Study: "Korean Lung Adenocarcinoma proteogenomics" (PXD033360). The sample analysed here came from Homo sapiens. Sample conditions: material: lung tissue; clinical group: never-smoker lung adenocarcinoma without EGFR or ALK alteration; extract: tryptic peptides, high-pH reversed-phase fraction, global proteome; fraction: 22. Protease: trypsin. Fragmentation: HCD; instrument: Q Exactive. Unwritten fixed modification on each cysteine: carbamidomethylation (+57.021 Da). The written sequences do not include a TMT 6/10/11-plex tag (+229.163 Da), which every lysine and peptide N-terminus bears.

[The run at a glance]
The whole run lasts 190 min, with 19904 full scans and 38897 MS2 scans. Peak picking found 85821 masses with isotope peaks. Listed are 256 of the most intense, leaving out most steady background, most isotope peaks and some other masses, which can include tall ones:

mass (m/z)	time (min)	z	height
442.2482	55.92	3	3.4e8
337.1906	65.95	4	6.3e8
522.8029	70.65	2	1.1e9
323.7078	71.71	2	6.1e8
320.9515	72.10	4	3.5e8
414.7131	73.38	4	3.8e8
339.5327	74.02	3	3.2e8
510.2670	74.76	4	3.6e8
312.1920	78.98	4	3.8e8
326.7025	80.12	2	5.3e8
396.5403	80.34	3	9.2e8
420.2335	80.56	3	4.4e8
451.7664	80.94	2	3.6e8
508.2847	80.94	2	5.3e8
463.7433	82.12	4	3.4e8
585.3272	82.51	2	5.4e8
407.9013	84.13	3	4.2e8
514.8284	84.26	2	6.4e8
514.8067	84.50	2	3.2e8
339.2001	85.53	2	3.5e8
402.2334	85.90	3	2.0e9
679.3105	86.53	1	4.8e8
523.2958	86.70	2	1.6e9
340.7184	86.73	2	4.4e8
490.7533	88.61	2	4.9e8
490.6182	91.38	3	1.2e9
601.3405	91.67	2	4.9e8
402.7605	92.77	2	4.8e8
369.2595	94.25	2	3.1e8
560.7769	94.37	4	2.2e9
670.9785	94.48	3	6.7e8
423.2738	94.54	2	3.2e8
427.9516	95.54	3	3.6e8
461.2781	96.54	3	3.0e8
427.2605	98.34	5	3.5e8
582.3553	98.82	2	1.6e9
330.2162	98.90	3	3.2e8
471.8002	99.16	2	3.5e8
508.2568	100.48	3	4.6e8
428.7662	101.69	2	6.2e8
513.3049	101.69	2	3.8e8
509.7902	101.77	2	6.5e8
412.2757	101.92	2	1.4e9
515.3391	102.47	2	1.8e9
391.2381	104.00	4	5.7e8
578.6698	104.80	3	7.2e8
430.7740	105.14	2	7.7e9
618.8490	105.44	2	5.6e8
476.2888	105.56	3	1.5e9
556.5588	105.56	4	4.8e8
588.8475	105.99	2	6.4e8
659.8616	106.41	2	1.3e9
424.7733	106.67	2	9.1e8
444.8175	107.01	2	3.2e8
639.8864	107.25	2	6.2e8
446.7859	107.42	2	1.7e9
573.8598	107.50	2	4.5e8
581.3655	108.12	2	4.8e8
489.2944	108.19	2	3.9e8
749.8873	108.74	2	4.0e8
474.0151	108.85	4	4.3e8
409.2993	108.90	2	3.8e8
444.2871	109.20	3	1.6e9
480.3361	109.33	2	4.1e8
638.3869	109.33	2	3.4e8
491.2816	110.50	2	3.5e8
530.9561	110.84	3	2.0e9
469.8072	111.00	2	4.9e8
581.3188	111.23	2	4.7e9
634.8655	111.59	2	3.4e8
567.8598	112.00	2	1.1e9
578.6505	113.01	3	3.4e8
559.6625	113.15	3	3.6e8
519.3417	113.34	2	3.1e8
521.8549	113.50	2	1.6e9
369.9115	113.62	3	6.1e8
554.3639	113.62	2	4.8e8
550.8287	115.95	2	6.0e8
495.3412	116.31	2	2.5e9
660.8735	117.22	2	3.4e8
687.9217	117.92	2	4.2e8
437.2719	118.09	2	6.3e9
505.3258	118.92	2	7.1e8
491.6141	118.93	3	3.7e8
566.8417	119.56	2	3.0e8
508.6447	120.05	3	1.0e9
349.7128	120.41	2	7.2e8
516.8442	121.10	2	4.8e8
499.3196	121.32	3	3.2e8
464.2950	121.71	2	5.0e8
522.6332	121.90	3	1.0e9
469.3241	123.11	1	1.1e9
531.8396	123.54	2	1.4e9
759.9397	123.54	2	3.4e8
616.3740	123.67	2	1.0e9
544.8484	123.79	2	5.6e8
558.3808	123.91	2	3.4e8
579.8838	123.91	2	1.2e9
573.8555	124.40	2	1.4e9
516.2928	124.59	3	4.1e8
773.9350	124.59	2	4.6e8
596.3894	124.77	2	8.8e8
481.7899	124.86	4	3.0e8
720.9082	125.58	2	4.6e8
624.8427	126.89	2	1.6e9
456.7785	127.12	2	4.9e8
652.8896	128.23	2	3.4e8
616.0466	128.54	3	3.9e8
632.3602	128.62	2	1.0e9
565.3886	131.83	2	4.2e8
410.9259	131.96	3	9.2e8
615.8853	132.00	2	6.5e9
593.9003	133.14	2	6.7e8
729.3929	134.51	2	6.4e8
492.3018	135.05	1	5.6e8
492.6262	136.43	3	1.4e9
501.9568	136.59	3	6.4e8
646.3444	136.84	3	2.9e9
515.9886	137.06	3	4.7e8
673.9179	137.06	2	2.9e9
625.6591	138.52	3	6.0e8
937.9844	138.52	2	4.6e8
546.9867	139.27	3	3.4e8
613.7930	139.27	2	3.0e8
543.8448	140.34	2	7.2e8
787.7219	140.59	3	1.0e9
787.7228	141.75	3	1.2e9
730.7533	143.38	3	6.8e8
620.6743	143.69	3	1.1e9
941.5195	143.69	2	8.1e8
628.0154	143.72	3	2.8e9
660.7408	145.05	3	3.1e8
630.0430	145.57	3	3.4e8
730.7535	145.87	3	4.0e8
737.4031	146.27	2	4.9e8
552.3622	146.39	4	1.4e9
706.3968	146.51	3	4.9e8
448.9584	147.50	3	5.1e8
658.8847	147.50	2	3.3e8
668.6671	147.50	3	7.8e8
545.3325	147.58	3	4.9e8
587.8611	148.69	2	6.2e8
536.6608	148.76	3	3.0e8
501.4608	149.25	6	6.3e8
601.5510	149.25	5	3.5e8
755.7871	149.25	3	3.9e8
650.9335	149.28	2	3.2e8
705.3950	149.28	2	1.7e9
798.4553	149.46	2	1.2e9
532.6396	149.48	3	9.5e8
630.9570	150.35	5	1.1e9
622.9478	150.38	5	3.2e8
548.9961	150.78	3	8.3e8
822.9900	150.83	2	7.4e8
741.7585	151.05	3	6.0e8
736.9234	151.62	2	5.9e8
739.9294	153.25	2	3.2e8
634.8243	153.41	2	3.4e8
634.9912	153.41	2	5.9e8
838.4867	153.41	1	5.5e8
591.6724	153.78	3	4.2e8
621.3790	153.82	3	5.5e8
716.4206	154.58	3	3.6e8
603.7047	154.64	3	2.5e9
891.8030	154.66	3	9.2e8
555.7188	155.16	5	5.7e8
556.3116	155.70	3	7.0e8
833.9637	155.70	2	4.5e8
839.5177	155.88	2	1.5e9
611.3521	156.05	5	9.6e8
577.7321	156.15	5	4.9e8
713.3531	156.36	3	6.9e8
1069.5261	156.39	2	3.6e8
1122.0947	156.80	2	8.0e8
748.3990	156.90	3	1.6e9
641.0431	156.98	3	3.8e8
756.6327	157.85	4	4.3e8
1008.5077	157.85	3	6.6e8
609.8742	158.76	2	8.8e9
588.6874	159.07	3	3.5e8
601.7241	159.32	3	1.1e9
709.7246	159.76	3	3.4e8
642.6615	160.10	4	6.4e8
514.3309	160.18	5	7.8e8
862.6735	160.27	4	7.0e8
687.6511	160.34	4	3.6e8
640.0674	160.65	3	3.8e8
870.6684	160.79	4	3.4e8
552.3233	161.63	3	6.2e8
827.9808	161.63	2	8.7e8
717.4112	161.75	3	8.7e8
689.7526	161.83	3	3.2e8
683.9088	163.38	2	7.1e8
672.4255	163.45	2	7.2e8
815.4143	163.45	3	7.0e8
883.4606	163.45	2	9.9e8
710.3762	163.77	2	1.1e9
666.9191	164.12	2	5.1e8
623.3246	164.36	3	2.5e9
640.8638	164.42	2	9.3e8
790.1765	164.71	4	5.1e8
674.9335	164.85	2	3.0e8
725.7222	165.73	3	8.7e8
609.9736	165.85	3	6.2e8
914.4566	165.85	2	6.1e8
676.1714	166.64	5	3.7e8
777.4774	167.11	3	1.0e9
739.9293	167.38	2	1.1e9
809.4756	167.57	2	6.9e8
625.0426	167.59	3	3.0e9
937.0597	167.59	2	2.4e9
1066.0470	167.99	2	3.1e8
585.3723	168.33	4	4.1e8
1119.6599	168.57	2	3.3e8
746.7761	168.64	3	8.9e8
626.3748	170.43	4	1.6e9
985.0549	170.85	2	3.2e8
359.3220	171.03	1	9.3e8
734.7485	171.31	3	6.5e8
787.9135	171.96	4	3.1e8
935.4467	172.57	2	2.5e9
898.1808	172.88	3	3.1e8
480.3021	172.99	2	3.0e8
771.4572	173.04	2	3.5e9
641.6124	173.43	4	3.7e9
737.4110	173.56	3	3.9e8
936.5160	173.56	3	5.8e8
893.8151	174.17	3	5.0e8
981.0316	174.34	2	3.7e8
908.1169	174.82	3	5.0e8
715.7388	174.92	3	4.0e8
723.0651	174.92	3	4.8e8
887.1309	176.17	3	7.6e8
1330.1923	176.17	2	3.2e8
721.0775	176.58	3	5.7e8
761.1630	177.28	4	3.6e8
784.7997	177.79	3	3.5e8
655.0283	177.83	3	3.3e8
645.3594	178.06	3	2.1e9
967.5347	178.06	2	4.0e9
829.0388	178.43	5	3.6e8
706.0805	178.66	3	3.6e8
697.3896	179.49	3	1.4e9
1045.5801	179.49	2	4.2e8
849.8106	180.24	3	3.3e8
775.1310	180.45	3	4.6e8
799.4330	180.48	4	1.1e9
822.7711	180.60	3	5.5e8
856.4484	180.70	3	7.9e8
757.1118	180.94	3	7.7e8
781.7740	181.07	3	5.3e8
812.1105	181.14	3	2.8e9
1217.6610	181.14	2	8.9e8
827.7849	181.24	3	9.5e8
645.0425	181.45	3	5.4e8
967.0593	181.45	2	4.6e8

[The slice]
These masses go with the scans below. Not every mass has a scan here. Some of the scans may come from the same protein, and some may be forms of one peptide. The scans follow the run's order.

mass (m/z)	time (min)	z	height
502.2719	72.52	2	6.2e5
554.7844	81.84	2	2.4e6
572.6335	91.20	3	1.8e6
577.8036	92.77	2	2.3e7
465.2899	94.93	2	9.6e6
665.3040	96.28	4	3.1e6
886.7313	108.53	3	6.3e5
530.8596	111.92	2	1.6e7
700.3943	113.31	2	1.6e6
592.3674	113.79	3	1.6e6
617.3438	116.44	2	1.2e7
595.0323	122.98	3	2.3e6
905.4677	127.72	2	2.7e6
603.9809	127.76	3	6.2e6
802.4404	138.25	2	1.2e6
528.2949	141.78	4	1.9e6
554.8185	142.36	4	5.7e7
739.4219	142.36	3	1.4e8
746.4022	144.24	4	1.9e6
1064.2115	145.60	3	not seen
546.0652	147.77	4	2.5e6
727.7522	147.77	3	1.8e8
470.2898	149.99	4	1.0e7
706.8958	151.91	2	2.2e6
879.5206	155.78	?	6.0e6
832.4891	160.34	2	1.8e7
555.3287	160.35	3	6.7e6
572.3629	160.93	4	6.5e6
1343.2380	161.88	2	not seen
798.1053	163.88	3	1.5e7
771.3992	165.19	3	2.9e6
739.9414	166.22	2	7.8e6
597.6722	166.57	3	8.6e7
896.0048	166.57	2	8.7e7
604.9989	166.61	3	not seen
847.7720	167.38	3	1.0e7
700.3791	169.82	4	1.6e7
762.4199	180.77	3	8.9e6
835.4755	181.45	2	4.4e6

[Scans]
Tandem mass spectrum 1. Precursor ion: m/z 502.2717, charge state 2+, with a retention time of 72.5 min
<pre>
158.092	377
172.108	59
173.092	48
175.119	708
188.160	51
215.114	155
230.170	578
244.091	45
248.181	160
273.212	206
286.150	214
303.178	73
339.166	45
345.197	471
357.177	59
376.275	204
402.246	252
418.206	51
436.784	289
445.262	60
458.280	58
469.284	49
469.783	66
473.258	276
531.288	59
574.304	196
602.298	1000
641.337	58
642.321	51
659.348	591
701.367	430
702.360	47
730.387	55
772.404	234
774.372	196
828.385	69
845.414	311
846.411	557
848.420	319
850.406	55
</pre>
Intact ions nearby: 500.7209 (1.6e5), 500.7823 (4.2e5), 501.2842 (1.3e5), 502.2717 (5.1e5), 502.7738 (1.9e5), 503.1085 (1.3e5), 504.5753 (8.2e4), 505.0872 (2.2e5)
Peak labels:
175.119 → y1
303.178 → y3
402.246 → y4
531.288 → y5
659.348 → y6
345.197 → b1
473.258 → b2
602.298 → b3
701.367 → b4
772.404 → b5
158.092 → y1-17
215.114 → y2-17
286.150 → y3-17
641.337 → y6-18
642.321 → y6-17
445.262 → a2
574.304 → a3
339.166 → internal QEV-18
357.177 → internal QEV
230.170 → tag ion
Call: DQEVAGR - very strong

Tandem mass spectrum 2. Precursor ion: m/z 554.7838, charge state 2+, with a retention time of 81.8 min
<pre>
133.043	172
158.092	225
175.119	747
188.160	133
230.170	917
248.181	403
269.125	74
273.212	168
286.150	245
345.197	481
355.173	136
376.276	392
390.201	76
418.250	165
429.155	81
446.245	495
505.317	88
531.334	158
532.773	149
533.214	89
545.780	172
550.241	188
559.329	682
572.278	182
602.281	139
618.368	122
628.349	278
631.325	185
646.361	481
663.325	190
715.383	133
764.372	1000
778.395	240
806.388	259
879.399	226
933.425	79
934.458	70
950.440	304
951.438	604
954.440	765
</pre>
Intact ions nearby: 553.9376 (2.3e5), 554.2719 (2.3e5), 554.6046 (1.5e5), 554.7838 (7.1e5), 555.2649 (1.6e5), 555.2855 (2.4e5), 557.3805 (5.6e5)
Peak labels:
175.119 → y1
550.241 → y4
663.325 → y5
764.372 → y6
345.197 → b1
446.245 → b2
559.329 → b3
646.361 → b4
806.388 → b5
934.458 → b6
158.092 → y1-17
286.150 → y2-17
533.214 → y4-17
628.349 → b4-18
418.250 → a2
531.334 → a3
618.368 → a4
778.395 → a5
545.780 → precursor-18(2+)
133.043 → C(cam) immonium
230.170 → tag ion
Call: DTLSCQR - very strong

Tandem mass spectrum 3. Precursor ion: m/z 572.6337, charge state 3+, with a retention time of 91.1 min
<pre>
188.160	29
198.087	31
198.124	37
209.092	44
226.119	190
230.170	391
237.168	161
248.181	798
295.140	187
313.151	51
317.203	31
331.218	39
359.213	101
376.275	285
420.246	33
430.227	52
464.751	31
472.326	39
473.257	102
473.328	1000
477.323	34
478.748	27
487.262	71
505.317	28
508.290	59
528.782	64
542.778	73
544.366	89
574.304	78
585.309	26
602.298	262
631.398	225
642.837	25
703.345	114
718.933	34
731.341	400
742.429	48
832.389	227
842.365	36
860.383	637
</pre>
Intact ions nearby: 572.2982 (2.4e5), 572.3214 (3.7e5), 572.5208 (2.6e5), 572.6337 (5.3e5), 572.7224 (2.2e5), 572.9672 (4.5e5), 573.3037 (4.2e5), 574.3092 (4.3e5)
Peak labels:
376.275 → y1
473.328 → y2
237.168 → y2(2+)
544.366 → y3
631.398 → y4
359.213 → b1
473.257 → b2
602.298 → b3
731.341 → b4
860.383 → b5
742.429 → y5-17
420.246 → y6-17(2+)
842.365 → b5-18
331.218 → a1
574.304 → a3
703.345 → a4
832.389 → a5
198.124 → internal PQ-28
226.119 → internal PQ
295.140 → internal PQS-18
313.151 → internal PQS
230.170 → tag ion
Call: ENEEEPQSAPK - very strong

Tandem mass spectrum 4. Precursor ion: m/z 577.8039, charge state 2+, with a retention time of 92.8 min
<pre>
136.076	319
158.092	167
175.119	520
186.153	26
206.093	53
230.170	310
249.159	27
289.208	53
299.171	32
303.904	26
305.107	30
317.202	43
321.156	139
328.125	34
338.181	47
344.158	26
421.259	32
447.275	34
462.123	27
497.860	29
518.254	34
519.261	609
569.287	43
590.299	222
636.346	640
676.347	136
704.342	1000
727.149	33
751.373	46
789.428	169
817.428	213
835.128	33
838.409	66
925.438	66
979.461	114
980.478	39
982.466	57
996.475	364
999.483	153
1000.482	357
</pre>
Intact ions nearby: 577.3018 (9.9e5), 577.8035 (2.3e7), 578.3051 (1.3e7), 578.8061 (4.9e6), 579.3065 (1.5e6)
Peak labels:
175.119 → y1
338.181 → y2
636.346 → y5
751.373 → y6
838.409 → y7
317.202 → b1
519.261 → b3
590.299 → b4
704.342 → b5
817.428 → b6
158.092 → y1-17
321.156 → y2-17
289.208 → a1
676.347 → a5
789.428 → a6
569.287 → precursor-17(2+)
299.171 → internal ANL
136.076 → Y immonium
230.170 → tag ion
Call: SSDANLYR - very strong

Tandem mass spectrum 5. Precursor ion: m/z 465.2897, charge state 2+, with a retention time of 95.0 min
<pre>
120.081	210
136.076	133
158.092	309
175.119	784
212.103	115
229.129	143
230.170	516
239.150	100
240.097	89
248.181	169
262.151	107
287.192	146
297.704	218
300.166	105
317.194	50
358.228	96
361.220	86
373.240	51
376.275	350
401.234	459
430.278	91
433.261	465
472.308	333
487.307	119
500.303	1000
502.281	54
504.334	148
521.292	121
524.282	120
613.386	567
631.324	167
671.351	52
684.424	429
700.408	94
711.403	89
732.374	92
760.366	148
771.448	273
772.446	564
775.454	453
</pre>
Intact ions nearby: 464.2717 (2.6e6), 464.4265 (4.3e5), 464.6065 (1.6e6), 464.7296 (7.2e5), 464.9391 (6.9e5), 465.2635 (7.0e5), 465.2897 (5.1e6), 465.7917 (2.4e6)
Peak labels:
175.119 → y1
317.194 → y3
430.278 → y4
287.192 → b1
401.234 → b2
500.303 → b3
613.386 → b4
684.424 → b5
158.092 → y1-17
229.129 → y2-17
300.166 → y3-17
373.240 → a2
472.308 → a3
230.170 → tag ion
Call: GNVLAAR - very strong

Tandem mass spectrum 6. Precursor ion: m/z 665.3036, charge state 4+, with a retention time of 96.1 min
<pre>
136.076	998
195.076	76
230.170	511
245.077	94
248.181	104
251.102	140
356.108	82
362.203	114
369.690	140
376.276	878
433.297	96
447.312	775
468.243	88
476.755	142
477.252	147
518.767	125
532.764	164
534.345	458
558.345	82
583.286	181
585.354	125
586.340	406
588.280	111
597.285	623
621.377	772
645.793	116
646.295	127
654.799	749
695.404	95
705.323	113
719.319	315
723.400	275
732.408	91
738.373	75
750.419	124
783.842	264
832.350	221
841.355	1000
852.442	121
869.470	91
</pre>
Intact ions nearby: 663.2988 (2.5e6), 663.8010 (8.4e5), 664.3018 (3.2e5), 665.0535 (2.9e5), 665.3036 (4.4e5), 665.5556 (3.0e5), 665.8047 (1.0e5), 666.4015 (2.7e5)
Peak labels:
376.276 → y1
447.312 → y2
534.345 → y3
621.377 → y4
750.419 → y5
586.340 → b4
723.400 → b5
362.203 → b5(2+)
852.442 → b6
732.408 → y5-18
558.345 → a4
695.404 → a5
245.077 → internal ED
136.076 → Y immonium
230.170 → tag ion
Call: GLGEHEM(+15.99)EEDEEDYESSAK - strong

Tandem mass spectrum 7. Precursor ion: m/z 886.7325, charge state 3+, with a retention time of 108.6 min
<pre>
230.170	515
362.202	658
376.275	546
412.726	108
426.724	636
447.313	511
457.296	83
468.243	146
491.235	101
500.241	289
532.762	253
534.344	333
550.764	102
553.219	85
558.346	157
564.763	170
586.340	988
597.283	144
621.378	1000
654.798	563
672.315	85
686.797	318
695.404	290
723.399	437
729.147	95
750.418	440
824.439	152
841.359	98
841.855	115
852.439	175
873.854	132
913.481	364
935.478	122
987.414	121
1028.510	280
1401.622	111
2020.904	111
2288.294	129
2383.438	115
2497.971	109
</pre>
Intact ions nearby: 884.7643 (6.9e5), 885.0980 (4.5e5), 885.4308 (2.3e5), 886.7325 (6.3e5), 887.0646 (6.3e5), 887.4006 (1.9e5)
The same neutral mass as scan 6, at another charge, but 12 min later. Shared peaks include scan 6's b5, b5(2+), b6, y1, y2, y3, y4 and y5.
Peak labels:
376.275 → y1
447.313 → y2
534.344 → y3
621.378 → y4
750.418 → y5
913.481 → y6
1028.510 → y7
1401.622 → y10
457.296 → b3
586.340 → b4
723.399 → b5
362.202 → b5(2+)
852.439 → b6
426.724 → b6(2+)
500.241 → b7(2+)
564.763 → b8(2+)
686.797 → b10(2+)
935.478 → b7-64
491.235 → b7-18(2+)
558.346 → a4
695.404 → a5
230.170 → tag ion
Call: GLGEHEM(+15.99)EEDEEDYESSAK - very strong

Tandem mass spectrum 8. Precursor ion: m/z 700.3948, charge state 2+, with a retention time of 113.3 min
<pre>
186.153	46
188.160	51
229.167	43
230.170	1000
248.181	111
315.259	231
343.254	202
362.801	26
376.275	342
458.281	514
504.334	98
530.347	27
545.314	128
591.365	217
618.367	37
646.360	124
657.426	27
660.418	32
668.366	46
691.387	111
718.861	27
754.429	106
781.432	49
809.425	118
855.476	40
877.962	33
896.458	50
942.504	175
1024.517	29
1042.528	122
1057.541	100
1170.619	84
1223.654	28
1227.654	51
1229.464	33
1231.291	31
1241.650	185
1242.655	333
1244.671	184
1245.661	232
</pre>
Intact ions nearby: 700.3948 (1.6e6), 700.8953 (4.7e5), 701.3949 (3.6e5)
Peak labels:
376.275 → y1
504.334 → y2
591.365 → y3
754.429 → y4
855.476 → y5
942.504 → y6
1057.541 → y7
343.254 → b1
458.281 → b2
545.314 → b3
646.360 → b4
809.425 → b5
896.458 → b6
1024.517 → b7
315.259 → a1
618.367 → a4
781.432 → a5
691.387 → precursor-18(2+)
230.170 → tag ion
Call: LDSTYSQK - very strong

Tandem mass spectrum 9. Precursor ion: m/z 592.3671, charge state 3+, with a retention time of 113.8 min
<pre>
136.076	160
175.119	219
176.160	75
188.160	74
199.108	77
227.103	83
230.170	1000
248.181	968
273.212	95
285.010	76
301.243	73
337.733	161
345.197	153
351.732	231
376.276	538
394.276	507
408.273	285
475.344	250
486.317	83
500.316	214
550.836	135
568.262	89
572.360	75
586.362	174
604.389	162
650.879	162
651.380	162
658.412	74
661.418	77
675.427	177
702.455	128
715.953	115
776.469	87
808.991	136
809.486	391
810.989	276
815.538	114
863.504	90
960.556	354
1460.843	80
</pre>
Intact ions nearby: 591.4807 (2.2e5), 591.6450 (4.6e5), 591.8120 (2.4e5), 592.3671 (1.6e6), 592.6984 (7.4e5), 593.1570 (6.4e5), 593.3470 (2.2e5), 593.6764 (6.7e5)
Peak labels:
376.276 → y1
475.344 → y2
604.389 → y3
675.427 → y4
776.469 → y5
863.504 → y6
960.556 → y7
715.953 → y9(2+)
345.197 → b1
702.455 → b2
351.732 → b2(2+)
815.538 → b3
408.273 → b3(2+)
500.316 → b5(2+)
550.836 → b6(2+)
586.362 → b7(2+)
650.879 → b8(2+)
230.170 → tag ion
651.380 → b8(2+)+i
Call: DKLPSTAEVK - very strong

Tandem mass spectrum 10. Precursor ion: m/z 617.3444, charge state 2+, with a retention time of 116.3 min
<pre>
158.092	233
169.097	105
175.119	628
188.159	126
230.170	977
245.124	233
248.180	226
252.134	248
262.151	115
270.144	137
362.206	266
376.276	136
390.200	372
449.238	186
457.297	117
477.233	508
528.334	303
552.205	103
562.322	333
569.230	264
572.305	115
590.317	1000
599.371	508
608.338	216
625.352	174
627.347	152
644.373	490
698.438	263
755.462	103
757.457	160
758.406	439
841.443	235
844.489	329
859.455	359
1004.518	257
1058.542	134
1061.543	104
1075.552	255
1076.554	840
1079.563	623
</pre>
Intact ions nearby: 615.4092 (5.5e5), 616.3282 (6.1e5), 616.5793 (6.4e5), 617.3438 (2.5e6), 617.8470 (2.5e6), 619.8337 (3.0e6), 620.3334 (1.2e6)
Peak labels:
175.119 → y1
262.151 → y2
644.373 → y6
757.457 → y7
844.489 → y8
390.200 → b1
477.233 → b2
590.317 → b3
758.406 → b5
859.455 → b6
158.092 → y1-17
245.124 → y2-17
627.347 → y6-17
572.305 → b3-18
841.443 → b6-18
362.206 → a1
449.238 → a2
562.322 → a3
608.338 → precursor-18(2+)
169.097 → internal PA
252.134 → internal PAT-18
270.144 → internal PAT
230.170 → tag ion
Call: CSLPATLSR - very strong

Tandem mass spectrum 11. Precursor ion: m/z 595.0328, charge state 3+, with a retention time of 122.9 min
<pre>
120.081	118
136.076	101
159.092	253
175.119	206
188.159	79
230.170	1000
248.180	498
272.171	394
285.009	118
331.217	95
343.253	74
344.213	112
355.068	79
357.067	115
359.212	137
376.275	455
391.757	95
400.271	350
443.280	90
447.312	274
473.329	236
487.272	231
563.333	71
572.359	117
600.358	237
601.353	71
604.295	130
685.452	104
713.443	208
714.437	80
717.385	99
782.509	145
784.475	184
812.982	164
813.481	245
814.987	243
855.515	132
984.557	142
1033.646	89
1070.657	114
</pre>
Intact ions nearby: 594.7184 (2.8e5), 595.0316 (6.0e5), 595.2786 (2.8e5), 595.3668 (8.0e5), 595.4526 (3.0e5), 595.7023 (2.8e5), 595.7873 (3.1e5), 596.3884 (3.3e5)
Peak labels:
376.275 → y1
447.312 → y2
400.271 → y5(2+)
1070.657 → y8
359.212 → b1
487.272 → b2
600.358 → b3
713.443 → b4
784.475 → b5
855.515 → b6
984.557 → b7
685.452 → y4-17
782.509 → y5-17
391.757 → y5-17(2+)
331.217 → a1
572.359 → a3
230.170 → tag ion
Call: EQLLAAEPVRAK - very strong

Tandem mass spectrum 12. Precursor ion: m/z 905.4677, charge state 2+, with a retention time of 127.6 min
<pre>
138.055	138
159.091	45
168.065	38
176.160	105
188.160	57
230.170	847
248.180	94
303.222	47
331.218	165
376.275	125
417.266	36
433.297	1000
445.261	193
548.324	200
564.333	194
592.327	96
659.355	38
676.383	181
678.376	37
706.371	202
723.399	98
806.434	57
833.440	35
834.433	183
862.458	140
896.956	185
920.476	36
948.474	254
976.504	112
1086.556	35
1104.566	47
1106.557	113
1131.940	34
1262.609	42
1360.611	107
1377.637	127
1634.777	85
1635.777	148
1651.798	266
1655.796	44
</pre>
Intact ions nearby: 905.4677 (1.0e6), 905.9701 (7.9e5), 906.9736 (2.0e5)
Peak labels:
376.275 → y1
433.297 → y2
548.324 → y3
676.383 → y4
862.458 → y5
976.504 → y6
1104.566 → y7
331.218 → b1
445.261 → b2
592.327 → b3
706.371 → b4
834.433 → b5
948.474 → b6
1262.609 → b8
1377.637 → b9
659.355 → y4-17
1086.556 → y7-18
1360.611 → b9-17
303.222 → a1
417.266 → a2
564.333 → a3
678.376 → a4
806.434 → a5
920.476 → a6
896.956 → precursor-17(2+)
159.091 → W immonium
230.170 → tag ion
Call: TNFNQNWQDGK - very strong

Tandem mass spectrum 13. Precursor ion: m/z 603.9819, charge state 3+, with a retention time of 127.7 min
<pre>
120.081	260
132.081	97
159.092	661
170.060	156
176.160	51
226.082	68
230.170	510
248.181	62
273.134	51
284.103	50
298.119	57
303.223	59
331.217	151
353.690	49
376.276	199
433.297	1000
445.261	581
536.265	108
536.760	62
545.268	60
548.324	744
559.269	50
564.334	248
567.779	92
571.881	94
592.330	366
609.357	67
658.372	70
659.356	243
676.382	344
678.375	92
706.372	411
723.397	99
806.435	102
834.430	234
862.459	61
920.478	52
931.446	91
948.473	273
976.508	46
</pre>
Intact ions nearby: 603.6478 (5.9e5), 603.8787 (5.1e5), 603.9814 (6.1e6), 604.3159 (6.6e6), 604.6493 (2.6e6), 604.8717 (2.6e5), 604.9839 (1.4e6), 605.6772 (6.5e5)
The same neutral mass as scan 12, at another charge and at about the same time. Recurring here: that scan's b5, b6, y1, y2, y3, y4, y5 and y6.
Peak labels:
376.276 → y1
433.297 → y2
548.324 → y3
676.382 → y4
862.459 → y5
976.508 → y6
331.217 → b1
445.261 → b2
592.330 → b3
706.372 → b4
834.430 → b5
948.473 → b6
658.372 → y4-18
659.356 → y4-17
931.446 → b6-17
303.223 → a1
564.334 → a3
678.375 → a4
806.435 → a5
920.478 → a6
120.081 → F immonium
159.092 → W immonium
230.170 → tag ion
Call: TNFNQNWQDGK - very strong

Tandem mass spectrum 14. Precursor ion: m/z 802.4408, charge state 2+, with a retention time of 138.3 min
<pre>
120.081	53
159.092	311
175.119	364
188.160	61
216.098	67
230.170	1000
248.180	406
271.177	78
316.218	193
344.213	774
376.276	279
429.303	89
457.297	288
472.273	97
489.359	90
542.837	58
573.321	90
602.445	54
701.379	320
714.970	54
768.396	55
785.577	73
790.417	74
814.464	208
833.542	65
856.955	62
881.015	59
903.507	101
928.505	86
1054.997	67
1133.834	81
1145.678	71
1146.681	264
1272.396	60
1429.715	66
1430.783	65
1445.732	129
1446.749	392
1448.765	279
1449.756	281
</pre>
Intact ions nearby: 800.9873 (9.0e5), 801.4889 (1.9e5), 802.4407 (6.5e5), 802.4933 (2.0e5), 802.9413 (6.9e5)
Peak labels:
175.119 → y1
790.417 → y6
903.507 → y7
344.213 → b1
472.273 → b2
573.321 → b3
701.379 → b4
814.464 → b5
928.505 → b6
271.177 → y2-17
316.218 → a1
159.092 → W immonium
230.170 → tag ion
Call: NQTQLNTTWLR - strong

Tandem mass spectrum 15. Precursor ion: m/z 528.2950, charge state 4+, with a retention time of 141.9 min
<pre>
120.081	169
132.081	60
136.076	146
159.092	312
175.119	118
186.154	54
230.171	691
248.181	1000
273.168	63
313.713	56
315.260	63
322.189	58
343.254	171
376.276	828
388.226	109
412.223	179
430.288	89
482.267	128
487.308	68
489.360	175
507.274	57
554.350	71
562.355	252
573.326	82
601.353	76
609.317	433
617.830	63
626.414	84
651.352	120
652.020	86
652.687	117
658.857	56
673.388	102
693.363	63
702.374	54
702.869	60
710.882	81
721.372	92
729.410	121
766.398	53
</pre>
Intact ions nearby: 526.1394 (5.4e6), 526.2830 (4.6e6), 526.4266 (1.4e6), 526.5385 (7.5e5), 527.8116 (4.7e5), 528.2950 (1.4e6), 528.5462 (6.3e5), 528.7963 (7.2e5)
Peak labels:
376.276 → y1
562.355 → y2
343.254 → b1
482.267 → b5(2+)
617.830 → b7(2+)
412.223 → b7(3+)
710.882 → b9(2+)
273.168 → y2-17(2+)
673.388 → y3-17
609.317 → b7-17(2+)
658.857 → b8-17(2+)
702.374 → b9-17(2+)
766.398 → b10-17(2+)
315.260 → a1
136.076 → Y immonium
159.092 → W immonium
230.171 → tag ion
Call: LYRWDRDVSQWK - very strong

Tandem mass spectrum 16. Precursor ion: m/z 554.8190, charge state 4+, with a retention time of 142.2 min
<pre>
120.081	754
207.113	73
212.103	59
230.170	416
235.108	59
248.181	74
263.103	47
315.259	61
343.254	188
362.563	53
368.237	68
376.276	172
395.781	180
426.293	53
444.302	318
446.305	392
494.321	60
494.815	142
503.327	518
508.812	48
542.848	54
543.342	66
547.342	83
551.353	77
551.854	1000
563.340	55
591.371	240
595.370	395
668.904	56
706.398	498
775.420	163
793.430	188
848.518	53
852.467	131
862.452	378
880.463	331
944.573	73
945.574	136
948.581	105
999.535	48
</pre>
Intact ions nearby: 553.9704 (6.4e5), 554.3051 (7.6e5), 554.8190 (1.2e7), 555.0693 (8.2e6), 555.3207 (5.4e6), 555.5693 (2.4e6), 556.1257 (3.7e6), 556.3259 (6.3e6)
Peak labels:
376.276 → y1
395.781 → y3(2+)
446.305 → y4(2+)
503.327 → y5(2+)
551.854 → y6(2+)
368.237 → y6(3+)
595.370 → y7(2+)
668.904 → y8(2+)
343.254 → b1
444.302 → b2
591.371 → b3
706.398 → b4
793.430 → b5
880.463 → b6
494.321 → y5-18(2+)
494.815 → y5-17(2+)
542.848 → y6-18(2+)
543.342 → y6-17(2+)
426.293 → b2-18
775.420 → b5-18
862.452 → b6-18
315.259 → a1
852.467 → a6
207.113 → internal SF-28
212.103 → internal PN
235.108 → internal SF
263.103 → internal FD
120.081 → F immonium
230.170 → tag ion
Call: LTFDSSFSPNTGKK - very strong

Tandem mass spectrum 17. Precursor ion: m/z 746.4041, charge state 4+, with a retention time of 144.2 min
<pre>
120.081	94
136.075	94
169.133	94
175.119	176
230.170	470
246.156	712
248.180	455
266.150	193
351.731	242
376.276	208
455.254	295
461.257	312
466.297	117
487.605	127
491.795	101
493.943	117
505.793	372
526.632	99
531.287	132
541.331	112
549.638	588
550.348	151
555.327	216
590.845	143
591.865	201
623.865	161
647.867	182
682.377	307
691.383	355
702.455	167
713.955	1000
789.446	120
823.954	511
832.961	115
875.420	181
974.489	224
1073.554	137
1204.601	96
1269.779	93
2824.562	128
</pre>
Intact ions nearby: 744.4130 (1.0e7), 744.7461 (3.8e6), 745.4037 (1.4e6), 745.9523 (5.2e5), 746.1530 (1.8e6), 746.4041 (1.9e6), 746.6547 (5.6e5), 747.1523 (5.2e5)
Peak labels:
175.119 → y1
246.156 → y2
531.287 → y5
266.150 → y5(2+)
875.420 → y8
974.489 → y9
1073.554 → y10
1204.601 → y11
702.455 → b2
351.731 → b2(2+)
505.793 → b5(2+)
555.327 → b6(2+)
590.845 → b7(2+)
647.867 → b8(2+)
691.383 → b9(2+)
461.257 → b9(3+)
789.446 → b11(2+)
526.632 → b11(3+)
832.961 → b12(2+)
682.377 → b9-18(2+)
823.954 → b12-18(2+)
230.170 → tag ion
Call: KN(+0.98)GNHVANSPVSIMVVQSEIGDAR selected as M+1 - strong

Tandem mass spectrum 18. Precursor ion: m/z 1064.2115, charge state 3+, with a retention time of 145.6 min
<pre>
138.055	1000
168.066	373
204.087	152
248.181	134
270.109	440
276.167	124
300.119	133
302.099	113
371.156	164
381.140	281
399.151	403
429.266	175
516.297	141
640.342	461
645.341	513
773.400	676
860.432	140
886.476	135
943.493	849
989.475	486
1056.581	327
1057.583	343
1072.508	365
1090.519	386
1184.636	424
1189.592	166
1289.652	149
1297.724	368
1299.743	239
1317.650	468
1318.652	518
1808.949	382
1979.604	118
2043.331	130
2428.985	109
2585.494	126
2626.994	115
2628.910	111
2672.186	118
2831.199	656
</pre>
Peak labels:
276.167 → y2
429.266 → b3
516.297 → b4
645.341 → b5
773.400 → b6
860.432 → b7
989.475 → b8
1090.519 → b9
1189.592 → b10
1317.650 → b11
1072.508 → b9-18
1289.652 → a11
302.099 → internal GDE
1318.652 → b11+i
Call: GAASEQSETVQP(+15.99)GDEILQLGGTAMQGLTR selected as M+1 - weak / GAASEQSETVQPGDEILQLGGTAM(+15.99)QGLTR selected as M+1 - very weak
The peaks do not settle the modification site.

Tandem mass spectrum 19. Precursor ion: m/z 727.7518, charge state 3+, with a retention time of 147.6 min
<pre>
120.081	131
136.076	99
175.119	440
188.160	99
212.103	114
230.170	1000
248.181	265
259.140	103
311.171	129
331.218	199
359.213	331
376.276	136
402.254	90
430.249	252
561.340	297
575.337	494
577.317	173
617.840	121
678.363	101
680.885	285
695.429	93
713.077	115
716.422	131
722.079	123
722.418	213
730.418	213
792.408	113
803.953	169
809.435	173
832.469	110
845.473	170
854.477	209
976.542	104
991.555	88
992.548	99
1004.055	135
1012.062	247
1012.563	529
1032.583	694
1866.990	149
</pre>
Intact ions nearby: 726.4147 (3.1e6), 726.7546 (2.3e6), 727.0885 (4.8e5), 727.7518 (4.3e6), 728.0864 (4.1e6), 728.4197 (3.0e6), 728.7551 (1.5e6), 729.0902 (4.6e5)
Peak labels:
175.119 → y1
722.418 → y6
1032.583 → y9
695.429 → y10(2+)
359.213 → b1
430.249 → b2
577.317 → b3
678.363 → b4
792.408 → b5
575.337 → b6(2+)
680.885 → b8(2+)
730.418 → b9(2+)
803.953 → b10(2+)
854.477 → b11(2+)
259.140 → y2-17
845.473 → b11-18(2+)
331.218 → a1
402.254 → a2
722.079 → precursor-17(3+)
212.103 → internal PN
311.171 → internal PNV
120.081 → F immonium
230.170 → tag ion
Call: EAFTNKPNVFTVVTR - very strong

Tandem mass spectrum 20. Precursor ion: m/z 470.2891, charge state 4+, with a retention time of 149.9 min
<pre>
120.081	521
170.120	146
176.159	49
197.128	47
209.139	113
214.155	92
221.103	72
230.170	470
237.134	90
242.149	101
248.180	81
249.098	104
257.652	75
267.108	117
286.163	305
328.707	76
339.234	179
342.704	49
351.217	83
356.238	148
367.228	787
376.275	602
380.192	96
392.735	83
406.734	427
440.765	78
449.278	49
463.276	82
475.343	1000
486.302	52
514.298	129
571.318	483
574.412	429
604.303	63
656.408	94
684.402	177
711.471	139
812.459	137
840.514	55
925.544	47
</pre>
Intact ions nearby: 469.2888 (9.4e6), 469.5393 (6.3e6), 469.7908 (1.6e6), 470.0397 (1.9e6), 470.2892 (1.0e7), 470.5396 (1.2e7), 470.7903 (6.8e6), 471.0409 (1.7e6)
Peak labels:
376.275 → y1
475.343 → y2
574.412 → y3
711.471 → y4
356.238 → y4(2+)
840.514 → y5
367.228 → b1
514.298 → b2
257.652 → b2(2+)
571.318 → b3
286.163 → b3(2+)
684.402 → b4
342.704 → b4(2+)
812.459 → b5
406.734 → b5(2+)
925.544 → b6
463.276 → b6(2+)
339.234 → a1
486.302 → a2
656.408 → a4
209.139 → internal HV-28
214.155 → internal LQ-28
237.134 → internal HV
242.149 → internal LQ
249.098 → internal EH-18
267.108 → internal EH
380.192 → internal LEH
120.081 → F immonium
230.170 → tag ion
Call: HFGLQILEHVVK - very strong

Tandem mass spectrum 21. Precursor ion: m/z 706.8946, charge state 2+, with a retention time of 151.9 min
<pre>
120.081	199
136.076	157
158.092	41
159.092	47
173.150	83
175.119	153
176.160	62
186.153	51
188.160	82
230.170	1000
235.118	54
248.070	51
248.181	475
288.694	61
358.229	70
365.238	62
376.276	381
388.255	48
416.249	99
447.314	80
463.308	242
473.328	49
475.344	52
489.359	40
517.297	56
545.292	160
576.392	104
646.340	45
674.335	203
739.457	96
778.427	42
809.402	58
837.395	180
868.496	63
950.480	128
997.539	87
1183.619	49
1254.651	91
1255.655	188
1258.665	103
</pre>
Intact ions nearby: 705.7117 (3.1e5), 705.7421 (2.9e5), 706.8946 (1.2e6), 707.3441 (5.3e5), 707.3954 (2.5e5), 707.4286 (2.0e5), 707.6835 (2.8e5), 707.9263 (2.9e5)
Peak labels:
376.276 → y1
463.308 → y2
576.392 → y3
739.457 → y4
868.496 → y5
997.539 → y6
416.249 → b1
545.292 → b2
674.335 → b3
837.395 → b4
950.480 → b5
388.255 → a1
517.297 → a2
646.340 → a3
809.402 → a4
136.076 → Y immonium
159.092 → W immonium
230.170 → tag ion
Call: WEEYISK - very strong

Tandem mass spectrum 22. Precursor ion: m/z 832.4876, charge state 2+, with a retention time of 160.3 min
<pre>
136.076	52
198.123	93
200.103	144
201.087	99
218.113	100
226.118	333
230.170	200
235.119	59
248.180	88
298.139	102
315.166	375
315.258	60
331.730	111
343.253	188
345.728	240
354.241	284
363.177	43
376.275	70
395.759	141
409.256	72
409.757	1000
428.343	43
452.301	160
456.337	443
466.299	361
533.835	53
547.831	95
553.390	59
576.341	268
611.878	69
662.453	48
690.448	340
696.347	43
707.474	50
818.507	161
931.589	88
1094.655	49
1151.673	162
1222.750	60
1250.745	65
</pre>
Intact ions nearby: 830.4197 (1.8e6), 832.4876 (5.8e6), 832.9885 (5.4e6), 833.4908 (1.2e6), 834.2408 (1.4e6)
Peak labels:
218.113 → y2
315.166 → y3
343.253 → b1
456.337 → b2
553.390 → b3
690.448 → b4
818.507 → b5
931.589 → b6
466.299 → b6(2+)
1094.655 → b7
547.831 → b7(2+)
1151.673 → b8
576.341 → b8(2+)
1250.745 → b9
200.103 → y2-18
201.087 → y2-17
298.139 → y3-17
315.258 → a1
428.343 → a2
662.453 → a4
1222.750 → a9
198.123 → internal PQ-28
226.118 → internal PQ
235.119 → internal PH
363.177 → internal PHQ
696.347 → internal PHQLYG
136.076 → Y immonium
230.170 → tag ion
Call: LLPHQLYGVVPQA - very strong

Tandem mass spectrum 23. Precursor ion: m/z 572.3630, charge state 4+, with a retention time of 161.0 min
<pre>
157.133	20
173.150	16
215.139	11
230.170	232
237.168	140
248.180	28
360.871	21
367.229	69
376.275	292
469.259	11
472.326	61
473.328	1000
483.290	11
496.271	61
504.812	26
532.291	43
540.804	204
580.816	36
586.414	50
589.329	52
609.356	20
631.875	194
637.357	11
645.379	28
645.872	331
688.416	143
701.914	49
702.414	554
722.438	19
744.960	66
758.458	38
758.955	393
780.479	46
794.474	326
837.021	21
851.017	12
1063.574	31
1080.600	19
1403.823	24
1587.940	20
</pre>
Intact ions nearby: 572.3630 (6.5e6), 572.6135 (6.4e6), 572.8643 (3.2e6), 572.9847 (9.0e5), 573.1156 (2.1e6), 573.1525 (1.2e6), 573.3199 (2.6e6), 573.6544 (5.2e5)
Peak labels:
376.275 → y1
473.328 → y2
237.168 → y2(2+)
586.414 → y3
367.229 → b1
496.271 → b2
609.356 → b3
722.438 → b4
483.290 → b6(2+)
1080.600 → b7
540.804 → b7(2+)
360.871 → b7(3+)
589.329 → b8(2+)
645.872 → b9(2+)
1403.823 → b10
702.414 → b10(2+)
758.955 → b11(2+)
1587.940 → b12
794.474 → b12(2+)
851.017 → b13(2+)
1063.574 → b7-17
532.291 → b7-17(2+)
580.816 → b8-17(2+)
637.357 → b9-17(2+)
230.170 → tag ion
Call: HEILSRDPLLLAIIPK - very strong

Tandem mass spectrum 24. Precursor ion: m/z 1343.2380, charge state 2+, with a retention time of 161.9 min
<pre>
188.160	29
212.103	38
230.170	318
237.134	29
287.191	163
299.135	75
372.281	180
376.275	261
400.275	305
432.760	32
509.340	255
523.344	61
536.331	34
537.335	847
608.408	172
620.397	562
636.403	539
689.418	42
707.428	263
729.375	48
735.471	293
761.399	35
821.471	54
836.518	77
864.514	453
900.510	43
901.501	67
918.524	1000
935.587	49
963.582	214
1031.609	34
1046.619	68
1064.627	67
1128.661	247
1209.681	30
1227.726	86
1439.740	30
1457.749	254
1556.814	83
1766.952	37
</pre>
Peak labels:
376.275 → y1
523.344 → y2
620.397 → y3
707.428 → y4
821.471 → y5
918.524 → y6
1031.609 → y7
1128.661 → y8
1227.726 → y9
287.191 → b1
400.275 → b2
537.335 → b3
636.403 → b4
735.471 → b5
864.514 → b6
963.582 → b7
1064.627 → b8
1457.749 → b11
729.375 → b11(2+)
1556.814 → b12
1766.952 → b14
689.418 → y4-18
900.510 → y6-18
901.501 → y6-17
1046.619 → b8-18
1209.681 → b9-18
1439.740 → b11-18
372.281 → a2
509.340 → a3
608.408 → a4
836.518 → a6
935.587 → a7
212.103 → internal PN
237.134 → internal HV
299.135 → internal PNS
230.170 → tag ion
Call: GLHVVEVTYDDVPIPNSPFK selected as M+1 - very strong

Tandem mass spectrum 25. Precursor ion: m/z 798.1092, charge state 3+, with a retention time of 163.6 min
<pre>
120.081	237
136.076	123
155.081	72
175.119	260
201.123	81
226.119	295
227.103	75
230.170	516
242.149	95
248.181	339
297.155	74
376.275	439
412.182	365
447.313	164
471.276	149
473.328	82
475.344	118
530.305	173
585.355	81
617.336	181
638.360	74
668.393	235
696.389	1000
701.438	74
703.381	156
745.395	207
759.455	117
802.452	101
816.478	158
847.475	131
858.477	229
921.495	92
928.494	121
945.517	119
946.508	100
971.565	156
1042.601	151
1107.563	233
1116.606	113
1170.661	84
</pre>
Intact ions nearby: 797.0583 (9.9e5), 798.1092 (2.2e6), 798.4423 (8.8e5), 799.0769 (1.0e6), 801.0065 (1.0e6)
Peak labels:
376.275 → y1
447.313 → y2
759.455 → y5
816.478 → y6
945.517 → y7
703.381 → b5
802.452 → b6
946.508 → b8
1116.606 → b10
928.494 → b8-18
120.081 → F immonium
230.170 → tag ion
Call: SIGSEVGSLGFAIEGPSQAK - strong

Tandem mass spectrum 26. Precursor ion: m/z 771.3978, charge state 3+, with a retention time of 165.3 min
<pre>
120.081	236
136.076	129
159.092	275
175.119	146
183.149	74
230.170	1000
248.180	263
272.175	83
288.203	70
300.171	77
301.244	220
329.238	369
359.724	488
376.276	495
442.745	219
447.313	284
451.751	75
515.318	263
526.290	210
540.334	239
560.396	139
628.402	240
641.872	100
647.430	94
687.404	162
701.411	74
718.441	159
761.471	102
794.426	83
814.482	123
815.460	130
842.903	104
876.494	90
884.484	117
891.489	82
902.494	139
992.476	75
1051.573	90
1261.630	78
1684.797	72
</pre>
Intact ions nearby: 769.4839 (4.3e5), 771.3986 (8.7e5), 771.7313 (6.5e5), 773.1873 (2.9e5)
Peak labels:
376.276 → y1
718.441 → y4
359.724 → y4(2+)
1051.573 → y7
526.290 → y7(2+)
1684.797 → y12
842.903 → y12(2+)
992.476 → y14(2+)
329.238 → b1
515.318 → b2
628.402 → b3
814.482 → b4
1261.630 → b8
701.411 → y4-17
815.460 → y5-18
301.244 → a1
272.175 → internal WL-28
300.171 → internal WL
120.081 → F immonium
159.092 → W immonium
230.170 → tag ion
Call: VWLWTACDFADGERK - very strong

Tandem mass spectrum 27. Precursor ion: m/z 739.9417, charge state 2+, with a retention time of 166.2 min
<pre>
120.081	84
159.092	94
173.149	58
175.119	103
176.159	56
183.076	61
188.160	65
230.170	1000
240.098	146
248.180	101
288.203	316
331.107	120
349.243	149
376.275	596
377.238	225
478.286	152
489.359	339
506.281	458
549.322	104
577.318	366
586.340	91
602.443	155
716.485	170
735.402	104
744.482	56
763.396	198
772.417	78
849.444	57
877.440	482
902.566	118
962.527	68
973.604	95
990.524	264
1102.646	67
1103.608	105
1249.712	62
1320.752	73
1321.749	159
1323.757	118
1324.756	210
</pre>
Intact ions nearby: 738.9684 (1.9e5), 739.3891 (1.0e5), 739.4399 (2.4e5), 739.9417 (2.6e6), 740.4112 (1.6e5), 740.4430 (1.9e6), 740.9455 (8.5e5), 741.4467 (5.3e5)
Peak labels:
376.275 → y1
489.359 → y2
602.443 → y3
716.485 → y4
902.566 → y5
973.604 → y6
1102.646 → y7
377.238 → b1
506.281 → b2
577.318 → b3
763.396 → b4
877.440 → b5
990.524 → b6
1103.608 → b7
349.243 → a1
478.286 → a2
549.322 → a3
735.402 → a4
849.444 → a5
962.527 → a6
120.081 → F immonium
159.092 → W immonium
230.170 → tag ion
Call: FEAWNIIK - very strong

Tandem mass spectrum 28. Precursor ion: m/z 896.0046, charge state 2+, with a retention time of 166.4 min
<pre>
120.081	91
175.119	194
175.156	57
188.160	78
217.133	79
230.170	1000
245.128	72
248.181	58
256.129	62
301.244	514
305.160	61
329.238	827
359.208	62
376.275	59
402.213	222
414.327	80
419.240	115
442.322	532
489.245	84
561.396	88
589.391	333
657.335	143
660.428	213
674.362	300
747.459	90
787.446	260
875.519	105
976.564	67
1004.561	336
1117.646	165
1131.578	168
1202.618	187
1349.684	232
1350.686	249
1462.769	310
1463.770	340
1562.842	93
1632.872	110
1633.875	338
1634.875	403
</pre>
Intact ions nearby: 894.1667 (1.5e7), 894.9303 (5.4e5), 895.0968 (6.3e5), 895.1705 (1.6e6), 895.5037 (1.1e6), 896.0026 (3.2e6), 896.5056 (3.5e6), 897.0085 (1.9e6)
Peak labels:
175.119 → y1
419.240 → y3
674.362 → y6
787.446 → y7
1131.578 → y10
1202.618 → y11
1349.684 → y12
1462.769 → y13
329.238 → b1
442.322 → b2
589.391 → b3
660.428 → b4
747.459 → b5
875.519 → b6
1004.561 → b7
1117.646 → b8
305.160 → y2-17
402.213 → y3-17
489.245 → y4-17
657.335 → y6-17
301.244 → a1
414.327 → a2
561.396 → a3
976.564 → a7
217.133 → internal PF-28
245.128 → internal PF
256.129 → internal PAS
120.081 → F immonium
230.170 → tag ion
1350.686 → y12+i
1463.770 → y13+i
Call: VLFASQEIPASPFR - very strong

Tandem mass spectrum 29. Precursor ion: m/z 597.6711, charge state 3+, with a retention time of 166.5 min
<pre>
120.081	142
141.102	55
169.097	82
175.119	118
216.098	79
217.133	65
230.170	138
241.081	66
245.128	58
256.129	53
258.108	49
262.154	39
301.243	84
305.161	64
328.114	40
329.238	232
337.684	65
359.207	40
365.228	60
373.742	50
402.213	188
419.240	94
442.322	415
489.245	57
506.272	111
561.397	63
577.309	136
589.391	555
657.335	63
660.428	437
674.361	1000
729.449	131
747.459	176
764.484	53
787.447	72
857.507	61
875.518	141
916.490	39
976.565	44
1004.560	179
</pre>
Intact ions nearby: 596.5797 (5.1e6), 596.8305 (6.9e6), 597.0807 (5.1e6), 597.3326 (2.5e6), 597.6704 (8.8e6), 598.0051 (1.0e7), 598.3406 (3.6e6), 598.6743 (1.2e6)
The same neutral mass as scan 28, in a different charge state and at about the same time. Shared peaks include that scan's b4, b5, b6, b7, y1, y3, y6 and y7.
Peak labels:
175.119 → y1
419.240 → y3
506.272 → y4
577.309 → y5
674.361 → y6
337.684 → y6(2+)
787.447 → y7
916.490 → y8
329.238 → b1
442.322 → b2
589.391 → b3
660.428 → b4
747.459 → b5
875.518 → b6
1004.560 → b7
305.161 → y2-17
402.213 → y3-17
489.245 → y4-17
245.128 → y4-17(2+)
657.335 → y6-17
729.449 → b5-18
857.507 → b6-18
301.243 → a1
561.397 → a3
976.565 → a7
141.102 → internal PA-28
169.097 → internal PA
216.098 → internal SQ
256.129 → internal PAS
258.108 → internal QE
120.081 → F immonium
230.170 → tag ion
Call: VLFASQEIPASPFR - very strong

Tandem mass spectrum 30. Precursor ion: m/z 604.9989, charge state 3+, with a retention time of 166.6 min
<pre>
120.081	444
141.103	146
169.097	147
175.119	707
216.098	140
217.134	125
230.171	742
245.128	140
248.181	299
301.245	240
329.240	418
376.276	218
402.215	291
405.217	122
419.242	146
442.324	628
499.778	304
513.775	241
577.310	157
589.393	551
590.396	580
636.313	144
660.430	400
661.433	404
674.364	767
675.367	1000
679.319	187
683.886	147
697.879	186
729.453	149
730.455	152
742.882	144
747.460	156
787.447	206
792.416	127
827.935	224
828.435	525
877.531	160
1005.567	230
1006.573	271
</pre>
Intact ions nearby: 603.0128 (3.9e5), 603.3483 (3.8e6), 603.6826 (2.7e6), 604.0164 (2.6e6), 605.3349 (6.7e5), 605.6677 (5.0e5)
Against scan 28, the neutral mass is about 21.98 Da heavier. Shared peaks include that scan's b2, b3, b4, b5, y1, y3, y6 and y7.
Peak labels:
175.119 → y1
419.242 → y3
577.310 → y5
674.364 → y6
787.447 → y7
742.882 → y13(2+)
329.240 → b1
442.324 → b2
589.393 → b3
660.430 → b4
747.460 → b5
402.215 → y3-17
245.128 → y4-17(2+)
729.453 → b5-18
301.245 → a1
141.103 → internal PA-28
169.097 → internal PA
216.098 → internal SQ
120.081 → F immonium
230.171 → tag ion
Call: VLFASQEIPASPFR with a sodium ion in place of a proton (+21.982 Da) (unlocalised) - strong

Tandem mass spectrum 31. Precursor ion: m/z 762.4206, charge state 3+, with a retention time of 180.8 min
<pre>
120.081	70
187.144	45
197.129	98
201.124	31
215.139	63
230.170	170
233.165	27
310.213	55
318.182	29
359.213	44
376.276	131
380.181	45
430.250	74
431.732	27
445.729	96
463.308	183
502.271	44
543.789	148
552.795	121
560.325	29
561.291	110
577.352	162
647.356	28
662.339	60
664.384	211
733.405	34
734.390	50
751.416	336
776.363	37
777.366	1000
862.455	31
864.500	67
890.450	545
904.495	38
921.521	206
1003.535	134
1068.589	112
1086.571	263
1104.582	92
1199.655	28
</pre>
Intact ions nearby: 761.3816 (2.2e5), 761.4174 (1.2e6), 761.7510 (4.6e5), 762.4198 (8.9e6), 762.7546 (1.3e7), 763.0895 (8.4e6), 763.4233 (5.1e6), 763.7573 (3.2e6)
Peak labels:
376.276 → y1
463.308 → y2
577.352 → y3
664.384 → y4
751.416 → y5
864.500 → y6
921.521 → y7
1068.589 → y8
359.213 → b1
430.250 → b2
561.291 → b3
662.339 → b4
777.366 → b5
890.450 → b6
1003.535 → b7
1104.582 → b8
560.325 → y3-17
647.356 → y4-17
733.405 → y5-18
734.390 → y5-17
904.495 → y7-17
1086.571 → b8-18
1199.655 → b9-18
862.455 → a6
187.144 → internal IT-28
197.129 → internal IT-18
201.124 → internal LS
215.139 → internal IT
318.182 → internal LFG
120.081 → F immonium
230.170 → tag ion
Call: EAMTDIITLFGLSSNSK - very strong

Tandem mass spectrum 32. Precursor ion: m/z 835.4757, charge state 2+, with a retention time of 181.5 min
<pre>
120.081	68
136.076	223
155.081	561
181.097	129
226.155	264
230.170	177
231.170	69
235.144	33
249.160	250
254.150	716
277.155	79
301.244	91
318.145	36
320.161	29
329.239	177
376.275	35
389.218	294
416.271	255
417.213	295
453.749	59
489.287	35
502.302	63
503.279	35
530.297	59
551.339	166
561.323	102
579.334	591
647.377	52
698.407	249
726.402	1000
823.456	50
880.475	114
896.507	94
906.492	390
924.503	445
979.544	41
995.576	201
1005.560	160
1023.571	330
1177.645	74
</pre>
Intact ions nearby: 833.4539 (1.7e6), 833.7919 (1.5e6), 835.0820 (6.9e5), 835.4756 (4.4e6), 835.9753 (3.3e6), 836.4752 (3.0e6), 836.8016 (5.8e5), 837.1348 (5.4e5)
Peak labels:
231.170 → y2
647.377 → y6
329.239 → b1
416.271 → b2
579.334 → b3
726.402 → b4
823.456 → b5
924.503 → b6
1023.571 → b7
1177.645 → b9
561.323 → b3-18
906.492 → b6-18
1005.560 → b7-18
301.244 → a1
551.339 → a3
698.407 → a4
896.507 → a6
995.576 → a7
155.081 → internal PG
249.160 → internal YI-28
254.150 → internal VPG
277.155 → internal YI
320.161 → internal GVY
417.213 → internal PGVY
530.297 → internal PGVYI
120.081 → F immonium
136.076 → Y immonium
230.170 → tag ion
Call: VSYFPTVPGVYIV - very strong

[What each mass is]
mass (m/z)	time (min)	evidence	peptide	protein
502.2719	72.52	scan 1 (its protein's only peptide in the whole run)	DQEVAGR	PALS1 (rests on one peptide)
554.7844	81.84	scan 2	DTLSCQR	XPO5
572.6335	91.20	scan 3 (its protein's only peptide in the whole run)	ENEEEPQSAPK	TCEAL1 (rests on one peptide)
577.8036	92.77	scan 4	SSDANLYR	CAMP
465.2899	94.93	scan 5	GNVLAAR	FRMD8P1 (or a close relative)
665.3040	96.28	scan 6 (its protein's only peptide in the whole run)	GLGEHEM(+15.99)EEDEEDYESSAK	LNPEP (rests on one peptide)
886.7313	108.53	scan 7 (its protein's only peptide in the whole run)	GLGEHEM(+15.99)EEDEEDYESSAK	LNPEP (rests on one peptide)
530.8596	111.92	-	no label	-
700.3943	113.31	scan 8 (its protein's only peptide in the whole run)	LDSTYSQK	RGS3 (rests on one peptide)
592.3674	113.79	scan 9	DKLPSTAEVK	NFKB2
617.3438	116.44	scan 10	CSLPATLSR	TIGAR
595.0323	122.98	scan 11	EQLLAAEPVRAK	UBXN6
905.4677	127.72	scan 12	TNFNQNWQDGK	FLNB
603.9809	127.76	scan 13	TNFNQNWQDGK	FLNB
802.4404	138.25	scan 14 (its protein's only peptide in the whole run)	NQTQLNTTWLR	PUS7 (rests on one peptide)
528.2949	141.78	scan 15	LYRWDRDVSQWK	RANBP2
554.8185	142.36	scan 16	LTFDSSFSPNTGKK	VDAC1
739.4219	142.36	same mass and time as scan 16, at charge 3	LTFDSSFSPNTGKK	VDAC1
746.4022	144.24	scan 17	KN(+0.98)GNHVANSPVSIMVVQSEIGDAR selected as M+1	FLNB
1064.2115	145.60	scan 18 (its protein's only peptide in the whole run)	GAASEQSETVQP(+15.99)GDEILQLGGTAMQGLTR selected as M+1 (site uncertain)	IL16 (rests on one peptide)
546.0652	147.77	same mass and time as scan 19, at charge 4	EAFTNKPNVFTVVTR	FLNB
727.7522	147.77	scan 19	EAFTNKPNVFTVVTR	FLNB
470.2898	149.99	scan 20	HFGLQILEHVVK	XPO5
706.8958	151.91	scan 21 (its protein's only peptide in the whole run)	WEEYISK	AQR (rests on one peptide)
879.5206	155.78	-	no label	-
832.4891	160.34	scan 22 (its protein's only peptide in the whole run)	LLPHQLYGVVPQA	XRCC1 (rests on one peptide)
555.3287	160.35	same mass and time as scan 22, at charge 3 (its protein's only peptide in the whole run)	LLPHQLYGVVPQA	XRCC1 (rests on one peptide)
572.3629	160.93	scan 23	HEILSRDPLLLAIIPK	XPO5
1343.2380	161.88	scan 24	GLHVVEVTYDDVPIPNSPFK selected as M+1	FLNB
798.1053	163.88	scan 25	SIGSEVGSLGFAIEGPSQAK	FLNB
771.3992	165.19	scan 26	VWLWTACDFADGERK	RANBP2
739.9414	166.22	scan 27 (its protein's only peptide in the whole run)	FEAWNIIK	IL16 (rests on one peptide)
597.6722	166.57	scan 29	VLFASQEIPASPFR	FLNB
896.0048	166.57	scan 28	VLFASQEIPASPFR	FLNB
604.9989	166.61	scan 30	VLFASQEIPASPFR plus a sodium ion in place of a proton (+21.982 Da), site not determined	FLNB
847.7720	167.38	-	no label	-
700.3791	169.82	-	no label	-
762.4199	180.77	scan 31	EAMTDIITLFGLSSNSK	CPT1A
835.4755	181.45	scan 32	VSYFPTVPGVYIV	FLNB

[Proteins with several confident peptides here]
- Scans 2, 20 and 23: 3 peptides of Exportin-5 (XPO5, Q9HAV4). These scans cover residues 65-76, 381-396 and 1040-1046 of its 1204 residues.
- Scans 12, 13, 17, 19, 24, 25, 28, 29, 30 and 32: 7 peptides of Filamin-B (FLNB, O75369). These scans cover residues 159-169, 574-593, 823-836, 1300-1319, 1340-1354, 1980-2003 and 2059-2071 of its 2602 residues.
- Scans 15 and 26: 2 peptides of E3 SUMO-protein ligase RanBP2 (RANBP2, P49792). These scans cover residues 2401-2415 and 2940-2951 of its 3224 residues.
- Scans 18 and 27: 2 peptides of Pro-interleukin-16 (IL16, Q14005). These scans cover residues 1269-1305 of its 1332 residues.